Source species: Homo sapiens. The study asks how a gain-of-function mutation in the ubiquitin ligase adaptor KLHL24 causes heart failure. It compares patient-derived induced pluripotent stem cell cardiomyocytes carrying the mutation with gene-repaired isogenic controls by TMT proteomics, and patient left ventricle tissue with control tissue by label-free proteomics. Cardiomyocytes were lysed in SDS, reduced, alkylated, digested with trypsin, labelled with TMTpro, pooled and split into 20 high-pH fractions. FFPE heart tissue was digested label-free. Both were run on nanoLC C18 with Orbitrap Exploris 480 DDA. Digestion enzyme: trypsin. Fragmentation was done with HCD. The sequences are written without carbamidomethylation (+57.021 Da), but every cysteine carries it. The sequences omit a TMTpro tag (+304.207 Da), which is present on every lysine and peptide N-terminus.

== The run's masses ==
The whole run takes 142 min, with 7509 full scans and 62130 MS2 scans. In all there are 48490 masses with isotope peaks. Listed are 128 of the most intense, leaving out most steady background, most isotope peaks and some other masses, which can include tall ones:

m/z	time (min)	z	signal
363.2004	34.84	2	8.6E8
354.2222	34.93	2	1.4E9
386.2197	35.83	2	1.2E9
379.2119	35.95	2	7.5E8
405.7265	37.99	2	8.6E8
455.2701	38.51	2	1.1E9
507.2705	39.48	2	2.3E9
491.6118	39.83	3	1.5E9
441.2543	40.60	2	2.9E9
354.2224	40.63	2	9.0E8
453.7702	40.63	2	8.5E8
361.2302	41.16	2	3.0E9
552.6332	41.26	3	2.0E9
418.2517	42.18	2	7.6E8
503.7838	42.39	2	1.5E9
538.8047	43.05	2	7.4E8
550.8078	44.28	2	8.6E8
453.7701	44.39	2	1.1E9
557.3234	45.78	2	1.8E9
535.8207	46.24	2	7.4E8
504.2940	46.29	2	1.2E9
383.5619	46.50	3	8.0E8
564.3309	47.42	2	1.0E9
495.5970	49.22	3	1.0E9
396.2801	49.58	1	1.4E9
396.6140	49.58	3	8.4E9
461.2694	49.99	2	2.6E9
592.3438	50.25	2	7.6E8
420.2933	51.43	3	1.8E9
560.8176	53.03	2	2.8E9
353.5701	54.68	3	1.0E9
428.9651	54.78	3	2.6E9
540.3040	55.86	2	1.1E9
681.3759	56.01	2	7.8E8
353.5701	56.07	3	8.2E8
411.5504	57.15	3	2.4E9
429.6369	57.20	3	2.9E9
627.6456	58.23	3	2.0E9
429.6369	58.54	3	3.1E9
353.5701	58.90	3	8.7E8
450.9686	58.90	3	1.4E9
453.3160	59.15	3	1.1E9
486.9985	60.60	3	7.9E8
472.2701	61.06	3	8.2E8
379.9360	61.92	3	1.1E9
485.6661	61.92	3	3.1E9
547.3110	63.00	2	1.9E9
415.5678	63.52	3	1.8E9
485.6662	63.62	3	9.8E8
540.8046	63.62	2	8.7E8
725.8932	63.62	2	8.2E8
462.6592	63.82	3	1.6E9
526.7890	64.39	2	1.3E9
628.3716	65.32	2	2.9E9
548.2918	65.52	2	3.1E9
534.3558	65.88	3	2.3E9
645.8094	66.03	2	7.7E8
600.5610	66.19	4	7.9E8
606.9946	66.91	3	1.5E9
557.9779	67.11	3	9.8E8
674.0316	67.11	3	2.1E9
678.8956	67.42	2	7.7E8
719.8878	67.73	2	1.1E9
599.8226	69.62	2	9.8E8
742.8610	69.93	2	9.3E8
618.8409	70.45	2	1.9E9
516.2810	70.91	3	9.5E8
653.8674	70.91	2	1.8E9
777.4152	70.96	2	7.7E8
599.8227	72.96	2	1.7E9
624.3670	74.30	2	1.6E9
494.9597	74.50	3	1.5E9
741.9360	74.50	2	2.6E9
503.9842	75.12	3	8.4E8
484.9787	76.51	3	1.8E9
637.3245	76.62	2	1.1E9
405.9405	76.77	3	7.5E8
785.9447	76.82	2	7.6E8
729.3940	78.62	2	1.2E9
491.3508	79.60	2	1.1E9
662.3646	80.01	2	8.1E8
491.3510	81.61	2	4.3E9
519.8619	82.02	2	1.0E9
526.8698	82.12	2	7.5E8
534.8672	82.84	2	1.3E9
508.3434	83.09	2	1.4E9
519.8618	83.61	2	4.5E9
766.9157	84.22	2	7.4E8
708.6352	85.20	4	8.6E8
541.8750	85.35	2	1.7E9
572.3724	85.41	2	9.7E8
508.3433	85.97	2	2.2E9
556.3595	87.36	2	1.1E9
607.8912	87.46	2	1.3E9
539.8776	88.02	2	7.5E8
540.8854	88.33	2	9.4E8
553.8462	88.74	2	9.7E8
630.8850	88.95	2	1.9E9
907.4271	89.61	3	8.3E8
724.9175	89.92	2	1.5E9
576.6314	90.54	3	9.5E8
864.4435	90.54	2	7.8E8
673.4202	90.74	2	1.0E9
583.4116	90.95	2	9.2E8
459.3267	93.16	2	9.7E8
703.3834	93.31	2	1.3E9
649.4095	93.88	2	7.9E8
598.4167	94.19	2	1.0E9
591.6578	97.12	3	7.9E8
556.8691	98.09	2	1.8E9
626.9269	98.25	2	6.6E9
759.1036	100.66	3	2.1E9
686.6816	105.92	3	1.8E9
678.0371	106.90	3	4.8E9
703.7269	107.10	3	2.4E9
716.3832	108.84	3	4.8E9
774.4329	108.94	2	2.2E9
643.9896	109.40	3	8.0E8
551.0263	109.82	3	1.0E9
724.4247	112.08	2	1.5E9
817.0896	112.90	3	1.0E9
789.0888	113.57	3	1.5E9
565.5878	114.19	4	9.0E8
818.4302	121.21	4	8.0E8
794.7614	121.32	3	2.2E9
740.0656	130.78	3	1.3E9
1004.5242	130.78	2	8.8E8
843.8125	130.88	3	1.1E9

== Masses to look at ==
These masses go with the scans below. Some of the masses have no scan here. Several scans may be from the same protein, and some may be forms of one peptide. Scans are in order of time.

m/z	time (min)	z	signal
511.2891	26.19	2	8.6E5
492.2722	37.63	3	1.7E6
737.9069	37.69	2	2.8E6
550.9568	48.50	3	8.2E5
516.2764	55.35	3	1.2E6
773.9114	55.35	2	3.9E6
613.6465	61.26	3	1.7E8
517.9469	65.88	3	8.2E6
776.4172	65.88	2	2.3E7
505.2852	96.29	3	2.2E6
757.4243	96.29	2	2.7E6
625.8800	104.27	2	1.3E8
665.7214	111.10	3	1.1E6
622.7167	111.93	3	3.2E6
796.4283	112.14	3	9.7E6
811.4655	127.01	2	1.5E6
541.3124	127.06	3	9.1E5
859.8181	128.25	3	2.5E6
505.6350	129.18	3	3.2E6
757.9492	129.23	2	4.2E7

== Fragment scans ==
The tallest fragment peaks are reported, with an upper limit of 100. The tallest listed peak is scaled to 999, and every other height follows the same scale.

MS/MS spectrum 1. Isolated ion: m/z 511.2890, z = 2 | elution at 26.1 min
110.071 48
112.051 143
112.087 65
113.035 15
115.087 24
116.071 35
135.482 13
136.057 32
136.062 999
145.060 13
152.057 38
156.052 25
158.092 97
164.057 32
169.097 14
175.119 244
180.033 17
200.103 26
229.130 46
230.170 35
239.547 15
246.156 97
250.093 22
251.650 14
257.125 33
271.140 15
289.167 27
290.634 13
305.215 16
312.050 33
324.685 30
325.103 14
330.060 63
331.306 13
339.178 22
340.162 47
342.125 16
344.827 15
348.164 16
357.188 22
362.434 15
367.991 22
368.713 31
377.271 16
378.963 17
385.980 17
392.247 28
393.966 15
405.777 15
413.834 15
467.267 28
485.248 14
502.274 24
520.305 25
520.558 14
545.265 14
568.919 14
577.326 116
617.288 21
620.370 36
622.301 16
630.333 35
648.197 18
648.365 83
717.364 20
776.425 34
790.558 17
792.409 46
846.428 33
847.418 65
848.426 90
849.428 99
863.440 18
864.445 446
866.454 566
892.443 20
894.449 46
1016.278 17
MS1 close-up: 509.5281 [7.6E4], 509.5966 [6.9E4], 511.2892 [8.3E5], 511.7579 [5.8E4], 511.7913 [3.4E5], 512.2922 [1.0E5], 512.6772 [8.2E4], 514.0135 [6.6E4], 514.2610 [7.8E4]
Putative peptide: SQGAQAR
Estimated confidence: very high, 99%
Protein: Suppressor of SWI4 1 homolog (PPAN, Q9NQ55) (or a close relative)
Fragment assignments:
mz,ion
175.119,y(1)
246.156,y(2)
502.274,y(5)
630.333,y(6)
392.247,b(1)
520.305,b(2)
577.326,b(3)
648.365,b(4)
776.425,b(5)
158.092,y(1)-NH3
229.130,y(2)-NH3
357.188,y(3)-NH3
485.248,y(5)-NH3
620.370,a(4)
112.087,imm. R-NH3
305.215,whole tag

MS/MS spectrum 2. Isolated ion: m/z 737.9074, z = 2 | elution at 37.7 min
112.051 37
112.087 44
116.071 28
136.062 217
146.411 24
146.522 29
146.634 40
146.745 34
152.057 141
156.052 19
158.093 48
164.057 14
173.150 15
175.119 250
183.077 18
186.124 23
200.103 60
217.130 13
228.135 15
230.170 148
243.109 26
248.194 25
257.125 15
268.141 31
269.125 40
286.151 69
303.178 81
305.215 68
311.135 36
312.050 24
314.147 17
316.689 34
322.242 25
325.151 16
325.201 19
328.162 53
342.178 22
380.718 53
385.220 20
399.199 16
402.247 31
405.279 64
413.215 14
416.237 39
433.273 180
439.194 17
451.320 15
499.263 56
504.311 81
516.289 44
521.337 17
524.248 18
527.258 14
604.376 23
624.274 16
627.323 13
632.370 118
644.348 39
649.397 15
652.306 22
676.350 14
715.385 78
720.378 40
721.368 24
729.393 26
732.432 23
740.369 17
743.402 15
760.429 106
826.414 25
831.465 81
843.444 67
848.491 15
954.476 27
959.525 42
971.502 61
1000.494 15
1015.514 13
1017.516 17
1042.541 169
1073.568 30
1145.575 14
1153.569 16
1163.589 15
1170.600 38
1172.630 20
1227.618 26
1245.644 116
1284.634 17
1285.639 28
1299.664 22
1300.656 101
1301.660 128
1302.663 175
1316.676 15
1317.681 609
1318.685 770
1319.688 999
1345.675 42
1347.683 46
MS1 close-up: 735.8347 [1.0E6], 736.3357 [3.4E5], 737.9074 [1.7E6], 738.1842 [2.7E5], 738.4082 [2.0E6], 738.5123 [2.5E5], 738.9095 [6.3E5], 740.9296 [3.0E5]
Putative peptide: QAQQAQNVQR
Estimated confidence: very high, 99%
Protein: Suppressor of SWI4 1 homolog (PPAN, Q9NQ55)
Fragment assignments:
mz,ion
175.119,y(1)
303.178,y(2)
402.247,y(3)
516.289,y(4)
644.348,y(5)
715.385,y(6)
843.444,y(7)
971.502,y(8)
1042.541,y(9)
433.273,b(1)
504.311,b(2)
632.370,b(3)
760.429,b(4)
831.465,b(5)
959.525,b(6)
1073.568,b(7)
1172.630,b(8)
158.093,y(1)-NH3
286.151,y(2)-NH3
385.220,y(3)-NH3
499.263,y(4)-NH3
627.323,y(5)-NH3
826.414,y(7)-NH3
954.476,y(8)-NH3
743.402,b(4)-NH3
405.279,a(1)
604.376,a(3)
732.432,a(4)
729.393,precursor-NH3++
314.147,internal-AQN
328.162,internal-AQQ
342.178,internal-QNV
399.199,internal-AQQA
413.215,internal-AQNV
112.087,imm. R-NH3
305.215,whole tag

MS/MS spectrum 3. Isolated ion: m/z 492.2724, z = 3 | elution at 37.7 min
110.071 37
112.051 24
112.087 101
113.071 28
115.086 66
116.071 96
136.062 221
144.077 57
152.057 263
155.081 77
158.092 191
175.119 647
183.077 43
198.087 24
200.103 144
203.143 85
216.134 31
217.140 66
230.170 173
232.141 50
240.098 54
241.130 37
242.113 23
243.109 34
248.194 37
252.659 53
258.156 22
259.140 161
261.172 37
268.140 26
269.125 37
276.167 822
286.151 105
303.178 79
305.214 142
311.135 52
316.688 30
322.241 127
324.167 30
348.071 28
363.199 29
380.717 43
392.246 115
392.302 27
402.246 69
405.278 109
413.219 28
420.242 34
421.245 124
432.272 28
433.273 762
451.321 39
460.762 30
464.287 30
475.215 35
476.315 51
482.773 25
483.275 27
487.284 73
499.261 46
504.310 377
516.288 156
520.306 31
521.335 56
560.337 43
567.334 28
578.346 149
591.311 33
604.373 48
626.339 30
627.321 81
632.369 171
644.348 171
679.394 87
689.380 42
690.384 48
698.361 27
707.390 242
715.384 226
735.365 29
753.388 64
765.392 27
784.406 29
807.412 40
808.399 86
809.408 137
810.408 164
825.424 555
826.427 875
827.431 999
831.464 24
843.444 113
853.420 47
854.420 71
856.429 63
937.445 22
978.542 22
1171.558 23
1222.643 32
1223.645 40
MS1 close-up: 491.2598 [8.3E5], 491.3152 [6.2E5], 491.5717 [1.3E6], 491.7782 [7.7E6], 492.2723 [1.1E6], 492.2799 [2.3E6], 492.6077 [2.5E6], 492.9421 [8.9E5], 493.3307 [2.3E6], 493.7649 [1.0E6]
Same neutral mass as scan 2, at another charge and at about the same time. The peaks in common include that scan's b(5), y(1), y(2), y(3), y(4), y(5), y(6) and y(7).
Putative peptide: QAQQAQNVQR
Estimated confidence: very high, 99%
Protein: Suppressor of SWI4 1 homolog (PPAN, Q9NQ55)
Fragment assignments:
mz,ion
175.119,y(1)
303.178,y(2)
402.246,y(3)
516.288,y(4)
644.348,y(5)
715.384,y(6)
843.444,y(7)
433.273,b(1)
504.310,b(2)
632.369,b(3)
831.464,b(5)
158.092,y(1)-NH3
286.151,y(2)-NH3
499.261,y(4)-NH3
627.321,y(5)-NH3
698.361,y(6)-NH3
487.284,b(2)-NH3
405.278,a(1)
476.315,a(2)
604.373,a(3)
112.087,imm. R-NH3
305.214,whole tag

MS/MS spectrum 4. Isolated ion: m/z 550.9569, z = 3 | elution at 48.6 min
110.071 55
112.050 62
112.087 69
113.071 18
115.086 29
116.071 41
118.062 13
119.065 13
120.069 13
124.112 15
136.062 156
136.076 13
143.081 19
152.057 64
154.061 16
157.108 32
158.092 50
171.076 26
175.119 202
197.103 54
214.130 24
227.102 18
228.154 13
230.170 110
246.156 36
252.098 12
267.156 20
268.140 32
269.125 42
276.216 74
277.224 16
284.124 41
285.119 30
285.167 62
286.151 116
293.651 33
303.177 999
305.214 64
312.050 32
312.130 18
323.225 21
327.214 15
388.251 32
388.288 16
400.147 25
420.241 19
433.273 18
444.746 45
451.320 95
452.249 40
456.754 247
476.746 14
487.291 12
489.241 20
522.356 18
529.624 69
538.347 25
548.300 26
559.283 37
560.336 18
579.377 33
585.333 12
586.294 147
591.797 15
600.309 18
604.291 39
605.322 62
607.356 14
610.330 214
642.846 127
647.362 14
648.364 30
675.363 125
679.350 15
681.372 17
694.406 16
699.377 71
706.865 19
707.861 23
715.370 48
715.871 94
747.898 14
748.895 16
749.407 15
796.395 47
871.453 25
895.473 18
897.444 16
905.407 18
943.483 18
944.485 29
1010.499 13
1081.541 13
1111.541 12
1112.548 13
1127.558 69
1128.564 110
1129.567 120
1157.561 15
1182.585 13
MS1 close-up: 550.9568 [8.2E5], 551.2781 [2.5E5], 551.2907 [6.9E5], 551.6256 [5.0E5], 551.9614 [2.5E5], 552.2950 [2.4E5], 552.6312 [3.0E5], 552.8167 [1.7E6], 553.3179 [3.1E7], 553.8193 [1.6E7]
Putative peptide: M[Oxidation]TADGRLPADQR
Estimated confidence: very high, 99%
Protein: Mitochondrial 2-oxoglutarate/malate carrier protein (SLC25A11, Q02978)
Fragment assignments:
mz,ion
175.119,y(1)
303.177,y(2)
489.241,y(4)
586.294,y(5)
293.651,y(5)++
699.377,y(6)
456.754,y(8)++
600.309,y(11)++
452.249,b(1)
476.746,b(6)++
157.108,y(1)-H2O
158.092,y(1)-NH3
285.167,y(2)-H2O
286.151,y(2)-NH3
681.372,y(6)-H2O
895.473,y(8)-NH3
1010.499,y(9)-NH3
1081.541,y(10)-NH3
1182.585,y(11)-NH3
591.797,y(11)-NH3++
560.336,b(3)-CH4SO
675.363,b(4)-CH4SO
529.624,precursor-CH4SO+++
284.124,internal-PAD
327.214,internal-GRL
112.087,imm. R-NH3
305.214,whole tag

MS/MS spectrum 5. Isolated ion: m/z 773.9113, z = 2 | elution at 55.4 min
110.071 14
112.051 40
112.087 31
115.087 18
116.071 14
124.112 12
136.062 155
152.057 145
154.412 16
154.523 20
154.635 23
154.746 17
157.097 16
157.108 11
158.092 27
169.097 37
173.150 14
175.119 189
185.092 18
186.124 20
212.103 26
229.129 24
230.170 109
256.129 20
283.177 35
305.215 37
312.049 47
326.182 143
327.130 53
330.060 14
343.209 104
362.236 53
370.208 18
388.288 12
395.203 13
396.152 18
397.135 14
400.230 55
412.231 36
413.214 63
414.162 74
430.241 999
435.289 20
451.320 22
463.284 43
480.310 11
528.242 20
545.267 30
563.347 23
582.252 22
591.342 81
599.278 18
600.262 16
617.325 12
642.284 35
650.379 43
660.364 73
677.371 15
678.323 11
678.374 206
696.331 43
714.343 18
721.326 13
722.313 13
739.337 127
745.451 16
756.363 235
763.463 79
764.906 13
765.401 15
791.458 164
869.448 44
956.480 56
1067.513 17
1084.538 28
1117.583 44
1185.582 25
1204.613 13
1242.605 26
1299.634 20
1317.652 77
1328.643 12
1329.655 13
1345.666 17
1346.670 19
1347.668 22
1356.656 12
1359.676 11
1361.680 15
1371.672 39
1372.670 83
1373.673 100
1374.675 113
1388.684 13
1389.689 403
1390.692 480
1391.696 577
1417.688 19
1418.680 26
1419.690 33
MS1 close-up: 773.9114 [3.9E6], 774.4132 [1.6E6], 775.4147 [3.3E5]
Putative peptide: GTQSIPNDSPAR
Estimated confidence: very high, 99%
Protein: Coordinator of PRMT5 and differentiation stimulator (COPRS, Q9NQ92)
Fragment assignments:
mz,ion
175.119,y(1)
343.209,y(3)
430.241,y(4)
545.267,y(5)
756.363,y(7)
869.448,y(8)
956.480,y(9)
1084.538,y(10)
1185.582,y(11)
362.236,b(1)
463.284,b(2)
591.342,b(3)
678.374,b(4)
791.458,b(5)
1117.583,b(8)
1204.613,b(9)
157.108,y(1)-H2O
158.092,y(1)-NH3
229.129,y(2)-NH3
326.182,y(3)-NH3
412.231,y(4)-H2O
413.214,y(4)-NH3
528.242,y(5)-NH3
642.284,y(6)-NH3
739.337,y(7)-NH3
1067.513,y(10)-NH3
660.364,b(4)-H2O
435.289,a(2)
563.347,a(3)
650.379,a(4)
763.463,a(5)
764.906,precursor-H2O++
765.401,precursor-NH3++
157.097,internal-SP-CO
169.097,internal-PA
185.092,internal-SP
212.103,internal-PN
256.129,internal-SPA
327.130,internal-PND
414.162,internal-PNDS
582.252,internal-PNDSPA
112.087,imm. R-NH3
305.215,whole tag

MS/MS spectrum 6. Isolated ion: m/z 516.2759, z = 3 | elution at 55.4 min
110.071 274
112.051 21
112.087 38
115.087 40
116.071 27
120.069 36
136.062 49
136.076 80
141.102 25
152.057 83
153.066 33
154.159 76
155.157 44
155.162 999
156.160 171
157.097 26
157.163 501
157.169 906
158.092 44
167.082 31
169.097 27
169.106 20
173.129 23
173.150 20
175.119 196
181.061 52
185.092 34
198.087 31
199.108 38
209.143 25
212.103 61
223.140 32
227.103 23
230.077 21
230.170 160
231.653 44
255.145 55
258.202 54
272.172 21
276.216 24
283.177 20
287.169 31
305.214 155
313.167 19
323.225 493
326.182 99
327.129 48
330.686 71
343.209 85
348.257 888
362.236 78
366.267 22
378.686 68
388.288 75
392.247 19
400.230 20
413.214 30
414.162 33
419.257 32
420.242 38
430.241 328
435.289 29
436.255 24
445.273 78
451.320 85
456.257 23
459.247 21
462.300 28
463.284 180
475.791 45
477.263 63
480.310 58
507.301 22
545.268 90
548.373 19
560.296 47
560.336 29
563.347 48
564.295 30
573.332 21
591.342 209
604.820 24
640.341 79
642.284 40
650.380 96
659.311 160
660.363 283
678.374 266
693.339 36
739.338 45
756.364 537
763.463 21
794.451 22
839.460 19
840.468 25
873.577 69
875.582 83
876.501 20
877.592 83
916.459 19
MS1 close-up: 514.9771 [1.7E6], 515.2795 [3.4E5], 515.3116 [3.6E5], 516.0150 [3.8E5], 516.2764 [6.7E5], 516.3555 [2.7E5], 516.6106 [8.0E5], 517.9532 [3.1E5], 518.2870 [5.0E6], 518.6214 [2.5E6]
The same neutral mass as scan 5, in a different charge state and at about the same time. The peaks in common include that scan's b(2), b(3), b(4), y(1), y(3), y(4), y(5) and y(7).
Putative peptide: GTQSIPNDSPAR
Estimated confidence: very high, 98%
Protein: Coordinator of PRMT5 and differentiation stimulator (COPRS, Q9NQ92)
Fragment assignments:
mz,ion
175.119,y(1)
343.209,y(3)
430.241,y(4)
545.268,y(5)
659.311,y(6)
756.364,y(7)
378.686,y(7)++
362.236,b(1)
463.284,b(2)
591.342,b(3)
678.374,b(4)
158.092,y(1)-NH3
326.182,y(3)-NH3
413.214,y(4)-NH3
642.284,y(6)-NH3
739.338,y(7)-NH3
445.273,b(2)-H2O
573.332,b(3)-H2O
660.363,b(4)-H2O
435.289,a(2)
563.347,a(3)
650.380,a(4)
327.129,internal-PND
414.162,internal-PNDS
112.087,imm. R-NH3
305.214,whole tag

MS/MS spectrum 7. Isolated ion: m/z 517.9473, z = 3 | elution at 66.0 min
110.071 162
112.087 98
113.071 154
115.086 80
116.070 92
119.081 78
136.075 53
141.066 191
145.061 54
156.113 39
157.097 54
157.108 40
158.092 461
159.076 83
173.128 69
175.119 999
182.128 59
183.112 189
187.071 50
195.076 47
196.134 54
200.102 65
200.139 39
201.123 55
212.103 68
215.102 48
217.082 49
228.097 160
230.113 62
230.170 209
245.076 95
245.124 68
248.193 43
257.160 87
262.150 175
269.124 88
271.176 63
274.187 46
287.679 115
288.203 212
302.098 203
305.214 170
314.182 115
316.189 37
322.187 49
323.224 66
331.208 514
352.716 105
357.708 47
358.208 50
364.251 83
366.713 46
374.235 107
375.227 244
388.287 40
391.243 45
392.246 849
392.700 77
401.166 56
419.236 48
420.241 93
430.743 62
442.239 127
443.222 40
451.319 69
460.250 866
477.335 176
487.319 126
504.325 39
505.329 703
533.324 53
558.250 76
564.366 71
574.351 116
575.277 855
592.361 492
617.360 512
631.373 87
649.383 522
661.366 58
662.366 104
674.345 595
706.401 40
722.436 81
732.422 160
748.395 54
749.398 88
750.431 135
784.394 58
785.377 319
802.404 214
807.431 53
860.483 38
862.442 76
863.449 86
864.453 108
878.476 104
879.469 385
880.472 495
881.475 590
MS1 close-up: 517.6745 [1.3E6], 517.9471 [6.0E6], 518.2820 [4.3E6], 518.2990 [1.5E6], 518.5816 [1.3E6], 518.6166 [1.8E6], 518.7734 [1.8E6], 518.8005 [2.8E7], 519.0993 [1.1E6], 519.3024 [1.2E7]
Putative peptide: SLSGTQVDEGVR
Estimated confidence: very high, 99%
Protein: Dihydropyrimidinase-related protein 3 (DPYSL3, Q14195)
Fragment assignments:
mz,ion
175.119,y(1)
274.187,y(2)
331.208,y(3)
460.250,y(4)
575.277,y(5)
674.345,y(6)
802.404,y(7)
392.246,b(1)
505.329,b(2)
592.361,b(3)
649.383,b(4)
750.431,b(5)
157.108,y(1)-H2O
158.092,y(1)-NH3
257.160,y(2)-NH3
314.182,y(3)-NH3
442.239,y(4)-H2O
443.222,y(4)-NH3
558.250,y(5)-NH3
784.394,y(7)-H2O
785.377,y(7)-NH3
392.700,y(7)-H2O++
487.319,b(2)-H2O
574.351,b(3)-H2O
631.373,b(4)-H2O
732.422,b(5)-H2O
860.483,b(6)-H2O
364.251,a(1)
477.335,a(2)
564.366,a(3)
722.436,a(5)
141.066,internal-GT-H2O
145.061,internal-SG
157.097,internal-GV
159.076,internal-GT
173.128,internal-LS-CO
183.112,internal-LS-H2O
187.071,internal-EG
201.123,internal-LS
212.103,internal-TQ-H2O
215.102,internal-VD
217.082,internal-DE-CO
230.113,internal-TQ
245.076,internal-DE
302.098,internal-DEG
401.166,internal-VDEG
112.087,imm. R-NH3
305.214,whole tag

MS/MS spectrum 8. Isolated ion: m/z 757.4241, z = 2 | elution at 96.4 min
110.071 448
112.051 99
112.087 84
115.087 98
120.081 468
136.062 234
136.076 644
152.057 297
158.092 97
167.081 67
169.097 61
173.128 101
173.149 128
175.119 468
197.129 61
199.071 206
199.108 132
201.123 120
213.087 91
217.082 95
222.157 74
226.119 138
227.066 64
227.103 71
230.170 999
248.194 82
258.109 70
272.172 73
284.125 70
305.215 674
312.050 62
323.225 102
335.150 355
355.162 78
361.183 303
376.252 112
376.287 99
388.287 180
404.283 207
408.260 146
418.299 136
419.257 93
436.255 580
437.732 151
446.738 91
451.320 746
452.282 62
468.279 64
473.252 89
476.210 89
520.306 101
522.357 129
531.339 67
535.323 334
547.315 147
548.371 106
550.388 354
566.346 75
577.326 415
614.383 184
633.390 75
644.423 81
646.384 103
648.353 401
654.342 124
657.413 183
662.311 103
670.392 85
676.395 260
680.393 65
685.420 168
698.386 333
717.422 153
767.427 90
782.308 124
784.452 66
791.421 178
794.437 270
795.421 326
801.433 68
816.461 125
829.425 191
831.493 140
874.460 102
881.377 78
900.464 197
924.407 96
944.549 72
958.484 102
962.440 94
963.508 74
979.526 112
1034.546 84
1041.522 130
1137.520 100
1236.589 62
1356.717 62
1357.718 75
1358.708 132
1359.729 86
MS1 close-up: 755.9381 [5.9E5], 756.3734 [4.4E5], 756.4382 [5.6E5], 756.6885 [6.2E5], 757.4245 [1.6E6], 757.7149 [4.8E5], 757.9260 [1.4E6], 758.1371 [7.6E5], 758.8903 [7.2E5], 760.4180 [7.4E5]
Putative peptide: MVYMAYK
Estimated confidence: very high, 99%
Protein: Dihydropyrimidinase-related protein 3 (DPYSL3, Q14195)
Fragment assignments:
mz,ion
451.320,y(1)
614.383,y(2)
685.420,y(3)
816.461,y(4)
979.526,y(5)
436.255,b(1)
535.323,b(2)
698.386,b(3)
829.425,b(4)
900.464,b(5)
408.260,a(1)
670.392,a(3)
801.433,a(4)
136.076,imm. Y
305.215,whole tag

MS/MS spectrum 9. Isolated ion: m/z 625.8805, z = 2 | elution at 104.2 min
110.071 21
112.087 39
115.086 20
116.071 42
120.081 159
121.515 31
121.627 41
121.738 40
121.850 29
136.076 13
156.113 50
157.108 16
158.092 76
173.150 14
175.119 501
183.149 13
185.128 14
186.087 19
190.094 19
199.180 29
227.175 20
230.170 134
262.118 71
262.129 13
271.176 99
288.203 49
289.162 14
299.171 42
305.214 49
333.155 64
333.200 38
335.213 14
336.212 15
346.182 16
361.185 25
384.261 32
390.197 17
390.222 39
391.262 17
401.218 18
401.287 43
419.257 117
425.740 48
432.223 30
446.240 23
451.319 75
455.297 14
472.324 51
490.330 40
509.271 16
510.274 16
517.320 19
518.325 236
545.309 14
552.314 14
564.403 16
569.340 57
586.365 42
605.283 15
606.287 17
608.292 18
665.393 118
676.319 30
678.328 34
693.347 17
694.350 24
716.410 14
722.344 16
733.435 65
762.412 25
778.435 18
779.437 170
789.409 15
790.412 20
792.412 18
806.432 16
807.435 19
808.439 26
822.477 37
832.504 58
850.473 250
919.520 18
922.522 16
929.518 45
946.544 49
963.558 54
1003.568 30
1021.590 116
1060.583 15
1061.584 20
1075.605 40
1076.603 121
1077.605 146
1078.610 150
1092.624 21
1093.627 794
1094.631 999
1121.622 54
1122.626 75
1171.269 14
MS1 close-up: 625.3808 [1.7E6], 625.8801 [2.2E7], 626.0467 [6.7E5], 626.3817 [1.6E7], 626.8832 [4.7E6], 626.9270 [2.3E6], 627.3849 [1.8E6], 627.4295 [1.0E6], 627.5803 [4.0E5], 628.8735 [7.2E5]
Putative peptide: NVFNALIR
Estimated confidence: very high, 99%
Protein: Mitochondrial 2-oxoglutarate/malate carrier protein (SLC25A11, Q02978)
Fragment assignments:
mz,ion
175.119,y(1)
288.203,y(2)
401.287,y(3)
472.324,y(4)
586.365,y(5)
733.435,y(6)
832.504,y(7)
419.257,b(1)
518.325,b(2)
665.393,b(3)
779.437,b(4)
850.473,b(5)
963.558,b(6)
157.108,y(1)-H2O
158.092,y(1)-NH3
271.176,y(2)-NH3
384.261,y(3)-NH3
455.297,y(4)-NH3
569.340,y(5)-NH3
716.410,y(6)-NH3
762.412,b(4)-NH3
391.262,a(1)
490.330,a(2)
822.477,a(5)
299.171,internal-NAL
333.155,internal-FNA
361.185,internal-VFN
432.223,internal-VFNA
446.240,internal-FNAL
112.087,imm. R-NH3
120.081,imm. F
305.214,whole tag

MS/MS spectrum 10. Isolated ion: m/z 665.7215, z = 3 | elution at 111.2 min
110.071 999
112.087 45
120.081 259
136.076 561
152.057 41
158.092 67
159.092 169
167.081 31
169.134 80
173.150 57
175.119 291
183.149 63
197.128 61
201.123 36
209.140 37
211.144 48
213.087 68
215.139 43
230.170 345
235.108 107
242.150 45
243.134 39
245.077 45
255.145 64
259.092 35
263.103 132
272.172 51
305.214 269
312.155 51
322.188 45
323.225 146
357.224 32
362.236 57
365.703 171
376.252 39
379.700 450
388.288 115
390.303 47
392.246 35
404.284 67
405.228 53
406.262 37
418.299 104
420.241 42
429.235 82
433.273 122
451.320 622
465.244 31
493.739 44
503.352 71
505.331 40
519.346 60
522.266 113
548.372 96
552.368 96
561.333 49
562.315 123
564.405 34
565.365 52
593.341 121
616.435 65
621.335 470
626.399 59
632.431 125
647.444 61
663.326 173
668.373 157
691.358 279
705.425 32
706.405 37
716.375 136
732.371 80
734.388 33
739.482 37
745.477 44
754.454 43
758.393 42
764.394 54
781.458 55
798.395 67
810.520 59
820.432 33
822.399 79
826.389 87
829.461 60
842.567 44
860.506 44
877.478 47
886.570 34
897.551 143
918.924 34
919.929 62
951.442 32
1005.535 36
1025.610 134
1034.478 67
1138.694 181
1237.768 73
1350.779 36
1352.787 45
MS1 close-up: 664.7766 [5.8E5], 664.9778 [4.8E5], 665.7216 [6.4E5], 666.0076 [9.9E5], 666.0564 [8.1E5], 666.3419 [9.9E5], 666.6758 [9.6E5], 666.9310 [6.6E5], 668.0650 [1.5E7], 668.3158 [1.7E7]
Putative peptide: CGVHVLQSALLQLPR
Estimated confidence: very high, 99%
Protein: Nucleolar protein 9 (NOP9, Q86U38)
Fragment assignments:
mz,ion
175.119,y(1)
272.172,y(2)
626.399,y(5)
739.482,y(6)
810.520,y(7)
897.551,y(8)
1025.610,y(9)
1138.694,y(10)
1237.768,y(11)
465.244,b(1)
522.266,b(2)
621.335,b(3)
758.393,b(4)
379.700,b(4)++
429.235,b(5)++
158.092,y(1)-NH3
255.145,y(2)-NH3
561.333,y(10)-NH3++
593.341,a(3)
110.071,imm. H
112.087,imm. R-NH3
305.214,whole tag
Likely interfering peptide: DENYYQLEELAFR (3+, m/z 665.33): y(2) 322.188, b(3) 663.326, y(6) 764.394, b(4) 826.389, y(7) 877.478, y(8) 1005.535

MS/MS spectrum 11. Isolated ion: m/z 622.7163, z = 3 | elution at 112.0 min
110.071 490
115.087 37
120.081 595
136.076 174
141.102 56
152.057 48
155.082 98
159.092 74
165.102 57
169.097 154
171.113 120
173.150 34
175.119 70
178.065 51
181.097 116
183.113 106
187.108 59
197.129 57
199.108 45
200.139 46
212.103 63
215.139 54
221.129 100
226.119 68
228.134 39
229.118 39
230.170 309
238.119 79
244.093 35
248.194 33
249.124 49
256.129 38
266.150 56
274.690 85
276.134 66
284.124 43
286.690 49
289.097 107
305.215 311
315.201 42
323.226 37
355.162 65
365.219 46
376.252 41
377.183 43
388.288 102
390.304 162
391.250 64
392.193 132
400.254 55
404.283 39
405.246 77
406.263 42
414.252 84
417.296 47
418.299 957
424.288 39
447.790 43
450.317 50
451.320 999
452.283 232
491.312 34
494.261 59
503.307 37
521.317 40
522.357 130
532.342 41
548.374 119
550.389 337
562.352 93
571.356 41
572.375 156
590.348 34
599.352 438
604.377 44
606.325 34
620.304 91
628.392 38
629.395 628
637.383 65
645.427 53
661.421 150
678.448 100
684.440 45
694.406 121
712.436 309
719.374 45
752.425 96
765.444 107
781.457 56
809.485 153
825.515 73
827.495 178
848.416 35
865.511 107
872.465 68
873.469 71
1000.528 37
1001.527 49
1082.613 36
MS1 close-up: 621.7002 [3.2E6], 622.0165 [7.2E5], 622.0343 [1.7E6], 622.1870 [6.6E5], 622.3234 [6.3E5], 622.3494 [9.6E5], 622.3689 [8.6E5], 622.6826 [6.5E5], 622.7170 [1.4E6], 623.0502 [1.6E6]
Putative peptide: LPGGPTLTFQVK
Estimated confidence: very high, 99%
Protein: Suppressor of SWI4 1 homolog (PPAN, Q9NQ55)
Fragment assignments:
mz,ion
451.320,y(1)
550.389,y(2)
678.448,y(3)
825.515,y(4)
418.299,b(1)
572.375,b(3)
629.395,b(4)
827.495,b(6)
661.421,y(3)-NH3
809.485,b(6)-H2O
390.304,a(1)
212.103,internal-PGG
238.119,internal-GPT-H2O
256.129,internal-GPT
377.183,internal-TFQ
120.081,imm. F
305.215,whole tag

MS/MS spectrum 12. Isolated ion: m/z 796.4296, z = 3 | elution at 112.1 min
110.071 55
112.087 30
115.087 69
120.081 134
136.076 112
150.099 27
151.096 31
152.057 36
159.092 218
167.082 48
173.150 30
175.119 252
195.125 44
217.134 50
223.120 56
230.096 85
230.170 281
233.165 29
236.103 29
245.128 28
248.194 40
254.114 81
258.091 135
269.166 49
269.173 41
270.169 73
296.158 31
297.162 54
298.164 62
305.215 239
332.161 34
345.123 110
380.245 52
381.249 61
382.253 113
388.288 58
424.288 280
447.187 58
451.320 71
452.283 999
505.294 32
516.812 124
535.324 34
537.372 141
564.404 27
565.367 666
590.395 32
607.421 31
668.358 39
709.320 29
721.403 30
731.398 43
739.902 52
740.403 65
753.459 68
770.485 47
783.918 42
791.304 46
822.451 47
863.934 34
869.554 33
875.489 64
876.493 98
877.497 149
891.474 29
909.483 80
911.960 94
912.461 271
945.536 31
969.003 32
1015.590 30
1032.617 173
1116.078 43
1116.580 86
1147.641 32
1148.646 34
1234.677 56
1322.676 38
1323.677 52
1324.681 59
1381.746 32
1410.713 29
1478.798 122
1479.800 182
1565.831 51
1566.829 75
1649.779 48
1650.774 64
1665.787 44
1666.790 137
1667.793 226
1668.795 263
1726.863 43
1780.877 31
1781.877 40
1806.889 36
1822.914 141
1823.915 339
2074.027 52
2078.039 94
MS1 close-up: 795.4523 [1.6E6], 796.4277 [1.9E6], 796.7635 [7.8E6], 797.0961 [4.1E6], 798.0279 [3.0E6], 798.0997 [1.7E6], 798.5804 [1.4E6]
Putative peptide: FIPCSPFSDYVYKR
Estimated confidence: very high, 99%
Protein: Dihydropyrimidinase-related protein 3 (DPYSL3, Q14195)
Fragment assignments:
mz,ion
175.119,y(1)
607.421,y(2)
770.485,y(3)
869.554,y(4)
1032.617,y(5)
516.812,y(5)++
1147.641,y(6)
1234.677,y(7)
1381.746,y(8)
1478.798,y(9)
739.902,y(9)++
1565.831,y(10)
1822.914,y(12)
911.960,y(12)++
452.283,b(1)
565.367,b(2)
822.451,b(4)
909.483,b(5)
590.395,y(2)-NH3
753.459,y(3)-NH3
1015.590,y(5)-NH3
891.474,b(5)-H2O
424.288,a(1)
537.372,a(2)
217.134,internal-PF-CO
230.096,internal-PC-CO
245.128,internal-PF
258.091,internal-PC
332.161,internal-SPF
345.123,internal-PCS
447.187,internal-PFSD
709.320,internal-PFSDYV
112.087,imm. R-NH3
120.081,imm. F
136.076,imm. Y
305.215,whole tag
740.403,y(9)++ 13C
1148.646,y(6) 13C
1479.800,y(9) 13C
1566.829,y(10) 13C

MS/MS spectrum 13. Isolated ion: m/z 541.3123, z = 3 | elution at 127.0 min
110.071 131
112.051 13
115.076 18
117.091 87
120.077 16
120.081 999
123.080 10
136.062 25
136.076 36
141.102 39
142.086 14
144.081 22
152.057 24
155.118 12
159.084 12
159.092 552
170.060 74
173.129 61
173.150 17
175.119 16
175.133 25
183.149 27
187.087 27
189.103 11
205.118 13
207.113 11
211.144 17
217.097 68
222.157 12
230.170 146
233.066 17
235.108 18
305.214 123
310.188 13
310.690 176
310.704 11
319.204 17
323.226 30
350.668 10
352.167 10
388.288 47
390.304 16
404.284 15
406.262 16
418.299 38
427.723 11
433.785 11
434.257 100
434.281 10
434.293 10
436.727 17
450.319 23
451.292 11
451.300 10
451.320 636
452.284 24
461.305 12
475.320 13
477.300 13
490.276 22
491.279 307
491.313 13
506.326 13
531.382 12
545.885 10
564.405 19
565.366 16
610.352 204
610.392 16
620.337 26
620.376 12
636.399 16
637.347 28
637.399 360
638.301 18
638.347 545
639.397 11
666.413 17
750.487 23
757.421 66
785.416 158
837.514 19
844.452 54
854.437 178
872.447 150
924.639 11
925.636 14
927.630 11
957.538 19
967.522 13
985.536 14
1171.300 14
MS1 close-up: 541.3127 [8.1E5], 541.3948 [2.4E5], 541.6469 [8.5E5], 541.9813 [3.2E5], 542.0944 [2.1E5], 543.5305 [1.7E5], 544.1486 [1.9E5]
Putative peptide: EGFFSLWK
Estimated confidence: very high, 99%
Protein: Mitochondrial 2-oxoglutarate/malate carrier protein (SLC25A11, Q02978)
Fragment assignments:
mz,ion
451.320,y(1)
637.399,y(2)
319.204,y(2)++
750.487,y(3)
837.514,y(4)
434.257,b(1)
491.279,b(2)
638.347,b(3)
785.416,b(4)
872.447,b(5)
985.536,b(6)
434.293,y(1)-NH3
620.376,y(2)-NH3
310.690,y(2)-NH3++
620.337,b(3)-H2O
854.437,b(5)-H2O
967.522,b(6)-H2O
406.262,a(1)
610.352,a(3)
757.421,a(4)
844.452,a(5)
957.538,a(6)
207.113,internal-FS-CO
217.097,internal-FS-H2O
235.108,internal-FS
352.167,internal-GFF
120.081,imm. F
159.092,imm. W
305.214,whole tag

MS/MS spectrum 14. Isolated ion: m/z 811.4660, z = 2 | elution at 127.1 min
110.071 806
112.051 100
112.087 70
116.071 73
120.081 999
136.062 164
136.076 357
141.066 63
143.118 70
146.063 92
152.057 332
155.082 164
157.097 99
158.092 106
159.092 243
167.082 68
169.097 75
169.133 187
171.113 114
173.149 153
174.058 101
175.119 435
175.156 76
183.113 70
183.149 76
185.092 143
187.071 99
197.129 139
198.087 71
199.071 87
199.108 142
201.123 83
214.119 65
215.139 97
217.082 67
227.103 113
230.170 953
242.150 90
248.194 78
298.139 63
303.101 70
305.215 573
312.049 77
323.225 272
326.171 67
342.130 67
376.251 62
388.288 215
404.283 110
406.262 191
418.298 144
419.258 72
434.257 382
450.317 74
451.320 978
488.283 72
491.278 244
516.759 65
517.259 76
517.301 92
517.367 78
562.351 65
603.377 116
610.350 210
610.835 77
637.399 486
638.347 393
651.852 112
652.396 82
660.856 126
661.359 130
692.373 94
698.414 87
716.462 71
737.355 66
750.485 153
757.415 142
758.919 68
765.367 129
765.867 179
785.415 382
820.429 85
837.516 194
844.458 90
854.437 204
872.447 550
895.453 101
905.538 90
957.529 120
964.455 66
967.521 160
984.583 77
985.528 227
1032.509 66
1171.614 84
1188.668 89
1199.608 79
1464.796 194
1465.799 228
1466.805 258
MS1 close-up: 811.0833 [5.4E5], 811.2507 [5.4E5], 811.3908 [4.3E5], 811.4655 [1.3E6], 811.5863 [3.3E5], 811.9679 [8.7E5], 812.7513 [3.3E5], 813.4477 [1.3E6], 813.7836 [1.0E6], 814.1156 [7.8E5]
Same neutral mass as scan 13, in a different charge state and at about the same time. Recurring here: scan 13's b(3), b(4), b(5), b(6), y(1), y(2), y(3) and y(4).
Putative peptide: EGFFSLWK
Estimated confidence: very high, 99%
Protein: Mitochondrial 2-oxoglutarate/malate carrier protein (SLC25A11, Q02978)
Fragment assignments:
mz,ion
451.320,y(1)
637.399,y(2)
750.485,y(3)
837.516,y(4)
419.258,y(4)++
984.583,y(5)
1188.668,y(7)
434.257,b(1)
491.278,b(2)
638.347,b(3)
785.415,b(4)
872.447,b(5)
985.528,b(6)
1171.614,b(7)
854.437,b(5)-H2O
967.521,b(6)-H2O
406.262,a(1)
610.350,a(3)
757.415,a(4)
120.081,imm. F
159.092,imm. W
305.215,whole tag

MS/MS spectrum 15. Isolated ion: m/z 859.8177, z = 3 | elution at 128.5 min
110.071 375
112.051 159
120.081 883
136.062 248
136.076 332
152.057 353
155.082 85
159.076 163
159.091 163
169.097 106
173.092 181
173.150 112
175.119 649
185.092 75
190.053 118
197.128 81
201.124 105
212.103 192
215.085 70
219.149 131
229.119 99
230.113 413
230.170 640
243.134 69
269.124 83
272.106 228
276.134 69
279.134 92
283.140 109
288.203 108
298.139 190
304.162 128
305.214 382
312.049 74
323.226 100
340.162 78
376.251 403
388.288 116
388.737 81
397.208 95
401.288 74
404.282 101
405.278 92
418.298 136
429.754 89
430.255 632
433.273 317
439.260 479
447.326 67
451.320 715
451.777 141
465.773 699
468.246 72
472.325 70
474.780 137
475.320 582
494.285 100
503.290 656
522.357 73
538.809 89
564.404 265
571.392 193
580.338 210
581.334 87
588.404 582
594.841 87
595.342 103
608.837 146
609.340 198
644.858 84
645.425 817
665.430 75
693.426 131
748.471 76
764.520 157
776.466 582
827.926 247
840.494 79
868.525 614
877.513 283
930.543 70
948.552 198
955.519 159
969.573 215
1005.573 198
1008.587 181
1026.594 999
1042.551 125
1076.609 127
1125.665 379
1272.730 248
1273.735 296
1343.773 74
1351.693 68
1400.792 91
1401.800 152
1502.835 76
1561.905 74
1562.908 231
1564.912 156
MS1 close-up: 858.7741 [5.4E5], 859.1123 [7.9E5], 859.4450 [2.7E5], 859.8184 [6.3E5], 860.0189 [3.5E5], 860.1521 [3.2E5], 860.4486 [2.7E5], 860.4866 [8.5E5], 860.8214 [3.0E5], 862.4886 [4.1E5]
Putative peptide: AVIGMTAGATGAFVGTPAEVALIR
Estimated confidence: very high, 99%
Protein: Mitochondrial 2-oxoglutarate/malate carrier protein (SLC25A11, Q02978)
Fragment assignments:
mz,ion
175.119,y(1)
288.203,y(2)
401.288,y(3)
472.325,y(4)
571.392,y(5)
868.525,y(8)
969.573,y(9)
1026.594,y(10)
1125.665,y(11)
1272.730,y(12)
1343.773,y(13)
1400.792,y(14)
376.251,b(1)
475.320,b(2)
588.404,b(3)
645.425,b(4)
776.466,b(5)
877.513,b(6)
948.552,b(7)
1005.573,b(8)
1076.609,b(9)
1008.587,y(10)-H2O
930.543,b(7)-H2O
447.326,a(2)
748.471,a(5)
212.103,internal-TAG-H2O
230.113,internal-TAG
276.134,internal-GAF
298.139,internal-PAE
397.208,internal-PAEV
468.246,internal-PAEVA
120.081,imm. F
305.214,whole tag
1273.735,y(12) 13C
1401.800,y(14) 13C

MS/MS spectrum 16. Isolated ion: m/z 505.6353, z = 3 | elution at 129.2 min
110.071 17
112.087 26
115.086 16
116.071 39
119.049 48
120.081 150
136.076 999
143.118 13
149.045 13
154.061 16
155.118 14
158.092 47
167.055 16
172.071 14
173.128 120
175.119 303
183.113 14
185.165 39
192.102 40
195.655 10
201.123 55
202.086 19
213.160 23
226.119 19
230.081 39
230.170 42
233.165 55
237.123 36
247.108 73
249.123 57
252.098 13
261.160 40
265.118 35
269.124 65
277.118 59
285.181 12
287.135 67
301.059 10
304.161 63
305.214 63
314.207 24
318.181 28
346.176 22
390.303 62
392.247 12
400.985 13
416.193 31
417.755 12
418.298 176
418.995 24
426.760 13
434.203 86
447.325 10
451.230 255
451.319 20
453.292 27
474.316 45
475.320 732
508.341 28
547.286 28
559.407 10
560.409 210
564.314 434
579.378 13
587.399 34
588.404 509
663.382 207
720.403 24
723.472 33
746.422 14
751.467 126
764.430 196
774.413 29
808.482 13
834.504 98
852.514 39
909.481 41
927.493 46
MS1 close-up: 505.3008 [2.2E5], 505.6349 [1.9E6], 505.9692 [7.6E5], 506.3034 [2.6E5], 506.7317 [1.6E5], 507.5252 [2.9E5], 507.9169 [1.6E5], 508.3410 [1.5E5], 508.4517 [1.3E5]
Putative peptide: LGIYTVLFER
Estimated confidence: very high, 99%
Protein: Mitochondrial 2-oxoglutarate/malate carrier protein (SLC25A11, Q02978)
Fragment assignments:
mz,ion
175.119,y(1)
304.161,y(2)
451.230,y(3)
226.119,y(3)++
564.314,y(4)
663.382,y(5)
764.430,y(6)
927.493,y(7)
418.298,b(1)
475.320,b(2)
588.404,b(3)
751.467,b(4)
852.514,b(5)
158.092,y(1)-NH3
287.135,y(2)-NH3
434.203,y(3)-NH3
547.286,y(4)-NH3
746.422,y(6)-H2O
909.481,y(7)-H2O
834.504,b(5)-H2O
390.303,a(1)
447.325,a(2)
560.409,a(3)
723.472,a(4)
173.128,internal-TV-CO
183.113,internal-TV-H2O
185.165,internal-VL-CO
201.123,internal-TV
213.160,internal-VL
233.165,internal-LF-CO
237.123,internal-YT-CO
247.108,internal-YT-H2O
249.123,internal-FE-CO
261.160,internal-LF
265.118,internal-YT
277.118,internal-FE
314.207,internal-TVL
112.087,imm. R-NH3
120.081,imm. F
136.076,imm. Y
305.214,whole tag

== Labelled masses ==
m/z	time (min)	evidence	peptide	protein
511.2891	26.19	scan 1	SQGAQAR	PPAN (or a close relative)
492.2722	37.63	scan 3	QAQQAQNVQR	PPAN
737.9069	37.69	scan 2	QAQQAQNVQR	PPAN
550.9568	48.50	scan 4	M[Oxidation]TADGRLPADQR	SLC25A11
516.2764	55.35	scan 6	GTQSIPNDSPAR	COPRS
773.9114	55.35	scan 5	GTQSIPNDSPAR	COPRS
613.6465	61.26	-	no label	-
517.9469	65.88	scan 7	SLSGTQVDEGVR	DPYSL3
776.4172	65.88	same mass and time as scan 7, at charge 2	SLSGTQVDEGVR	DPYSL3
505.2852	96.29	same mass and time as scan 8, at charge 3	MVYMAYK	DPYSL3
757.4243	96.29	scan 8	MVYMAYK	DPYSL3
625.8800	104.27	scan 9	NVFNALIR	SLC25A11
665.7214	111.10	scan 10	CGVHVLQSALLQLPR	NOP9
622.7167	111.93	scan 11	LPGGPTLTFQVK	PPAN
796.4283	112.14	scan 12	FIPCSPFSDYVYKR	DPYSL3
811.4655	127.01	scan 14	EGFFSLWK	SLC25A11
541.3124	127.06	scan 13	EGFFSLWK	SLC25A11
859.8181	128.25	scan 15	AVIGMTAGATGAFVGTPAEVALIR	SLC25A11
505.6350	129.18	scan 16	LGIYTVLFER	SLC25A11
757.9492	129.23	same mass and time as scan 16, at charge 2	LGIYTVLFER	SLC25A11

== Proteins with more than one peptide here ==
- Scans 1, 2, 3 and 11: 3 peptides of Suppressor of SWI4 1 homolog (PPAN, Q9NQ55). These scans cover residues 102-113, 326-335 and 443-449 of its 473 residues. 1 of the peptides could also come from a close relative.
- Scans 4, 9, 13, 14, 15 and 16: 5 peptides of Mitochondrial 2-oxoglutarate/malate carrier protein (SLC25A11, Q02978). These scans cover residues 99-108, 123-158, 163-170 and 273-280 of its 314 residues.
- Scans 7, 8 and 12: 3 peptides of Dihydropyrimidinase-related protein 3 (DPYSL3, Q14195). These scans cover residues 165-171, 468-481 and 539-550 of its 570 residues.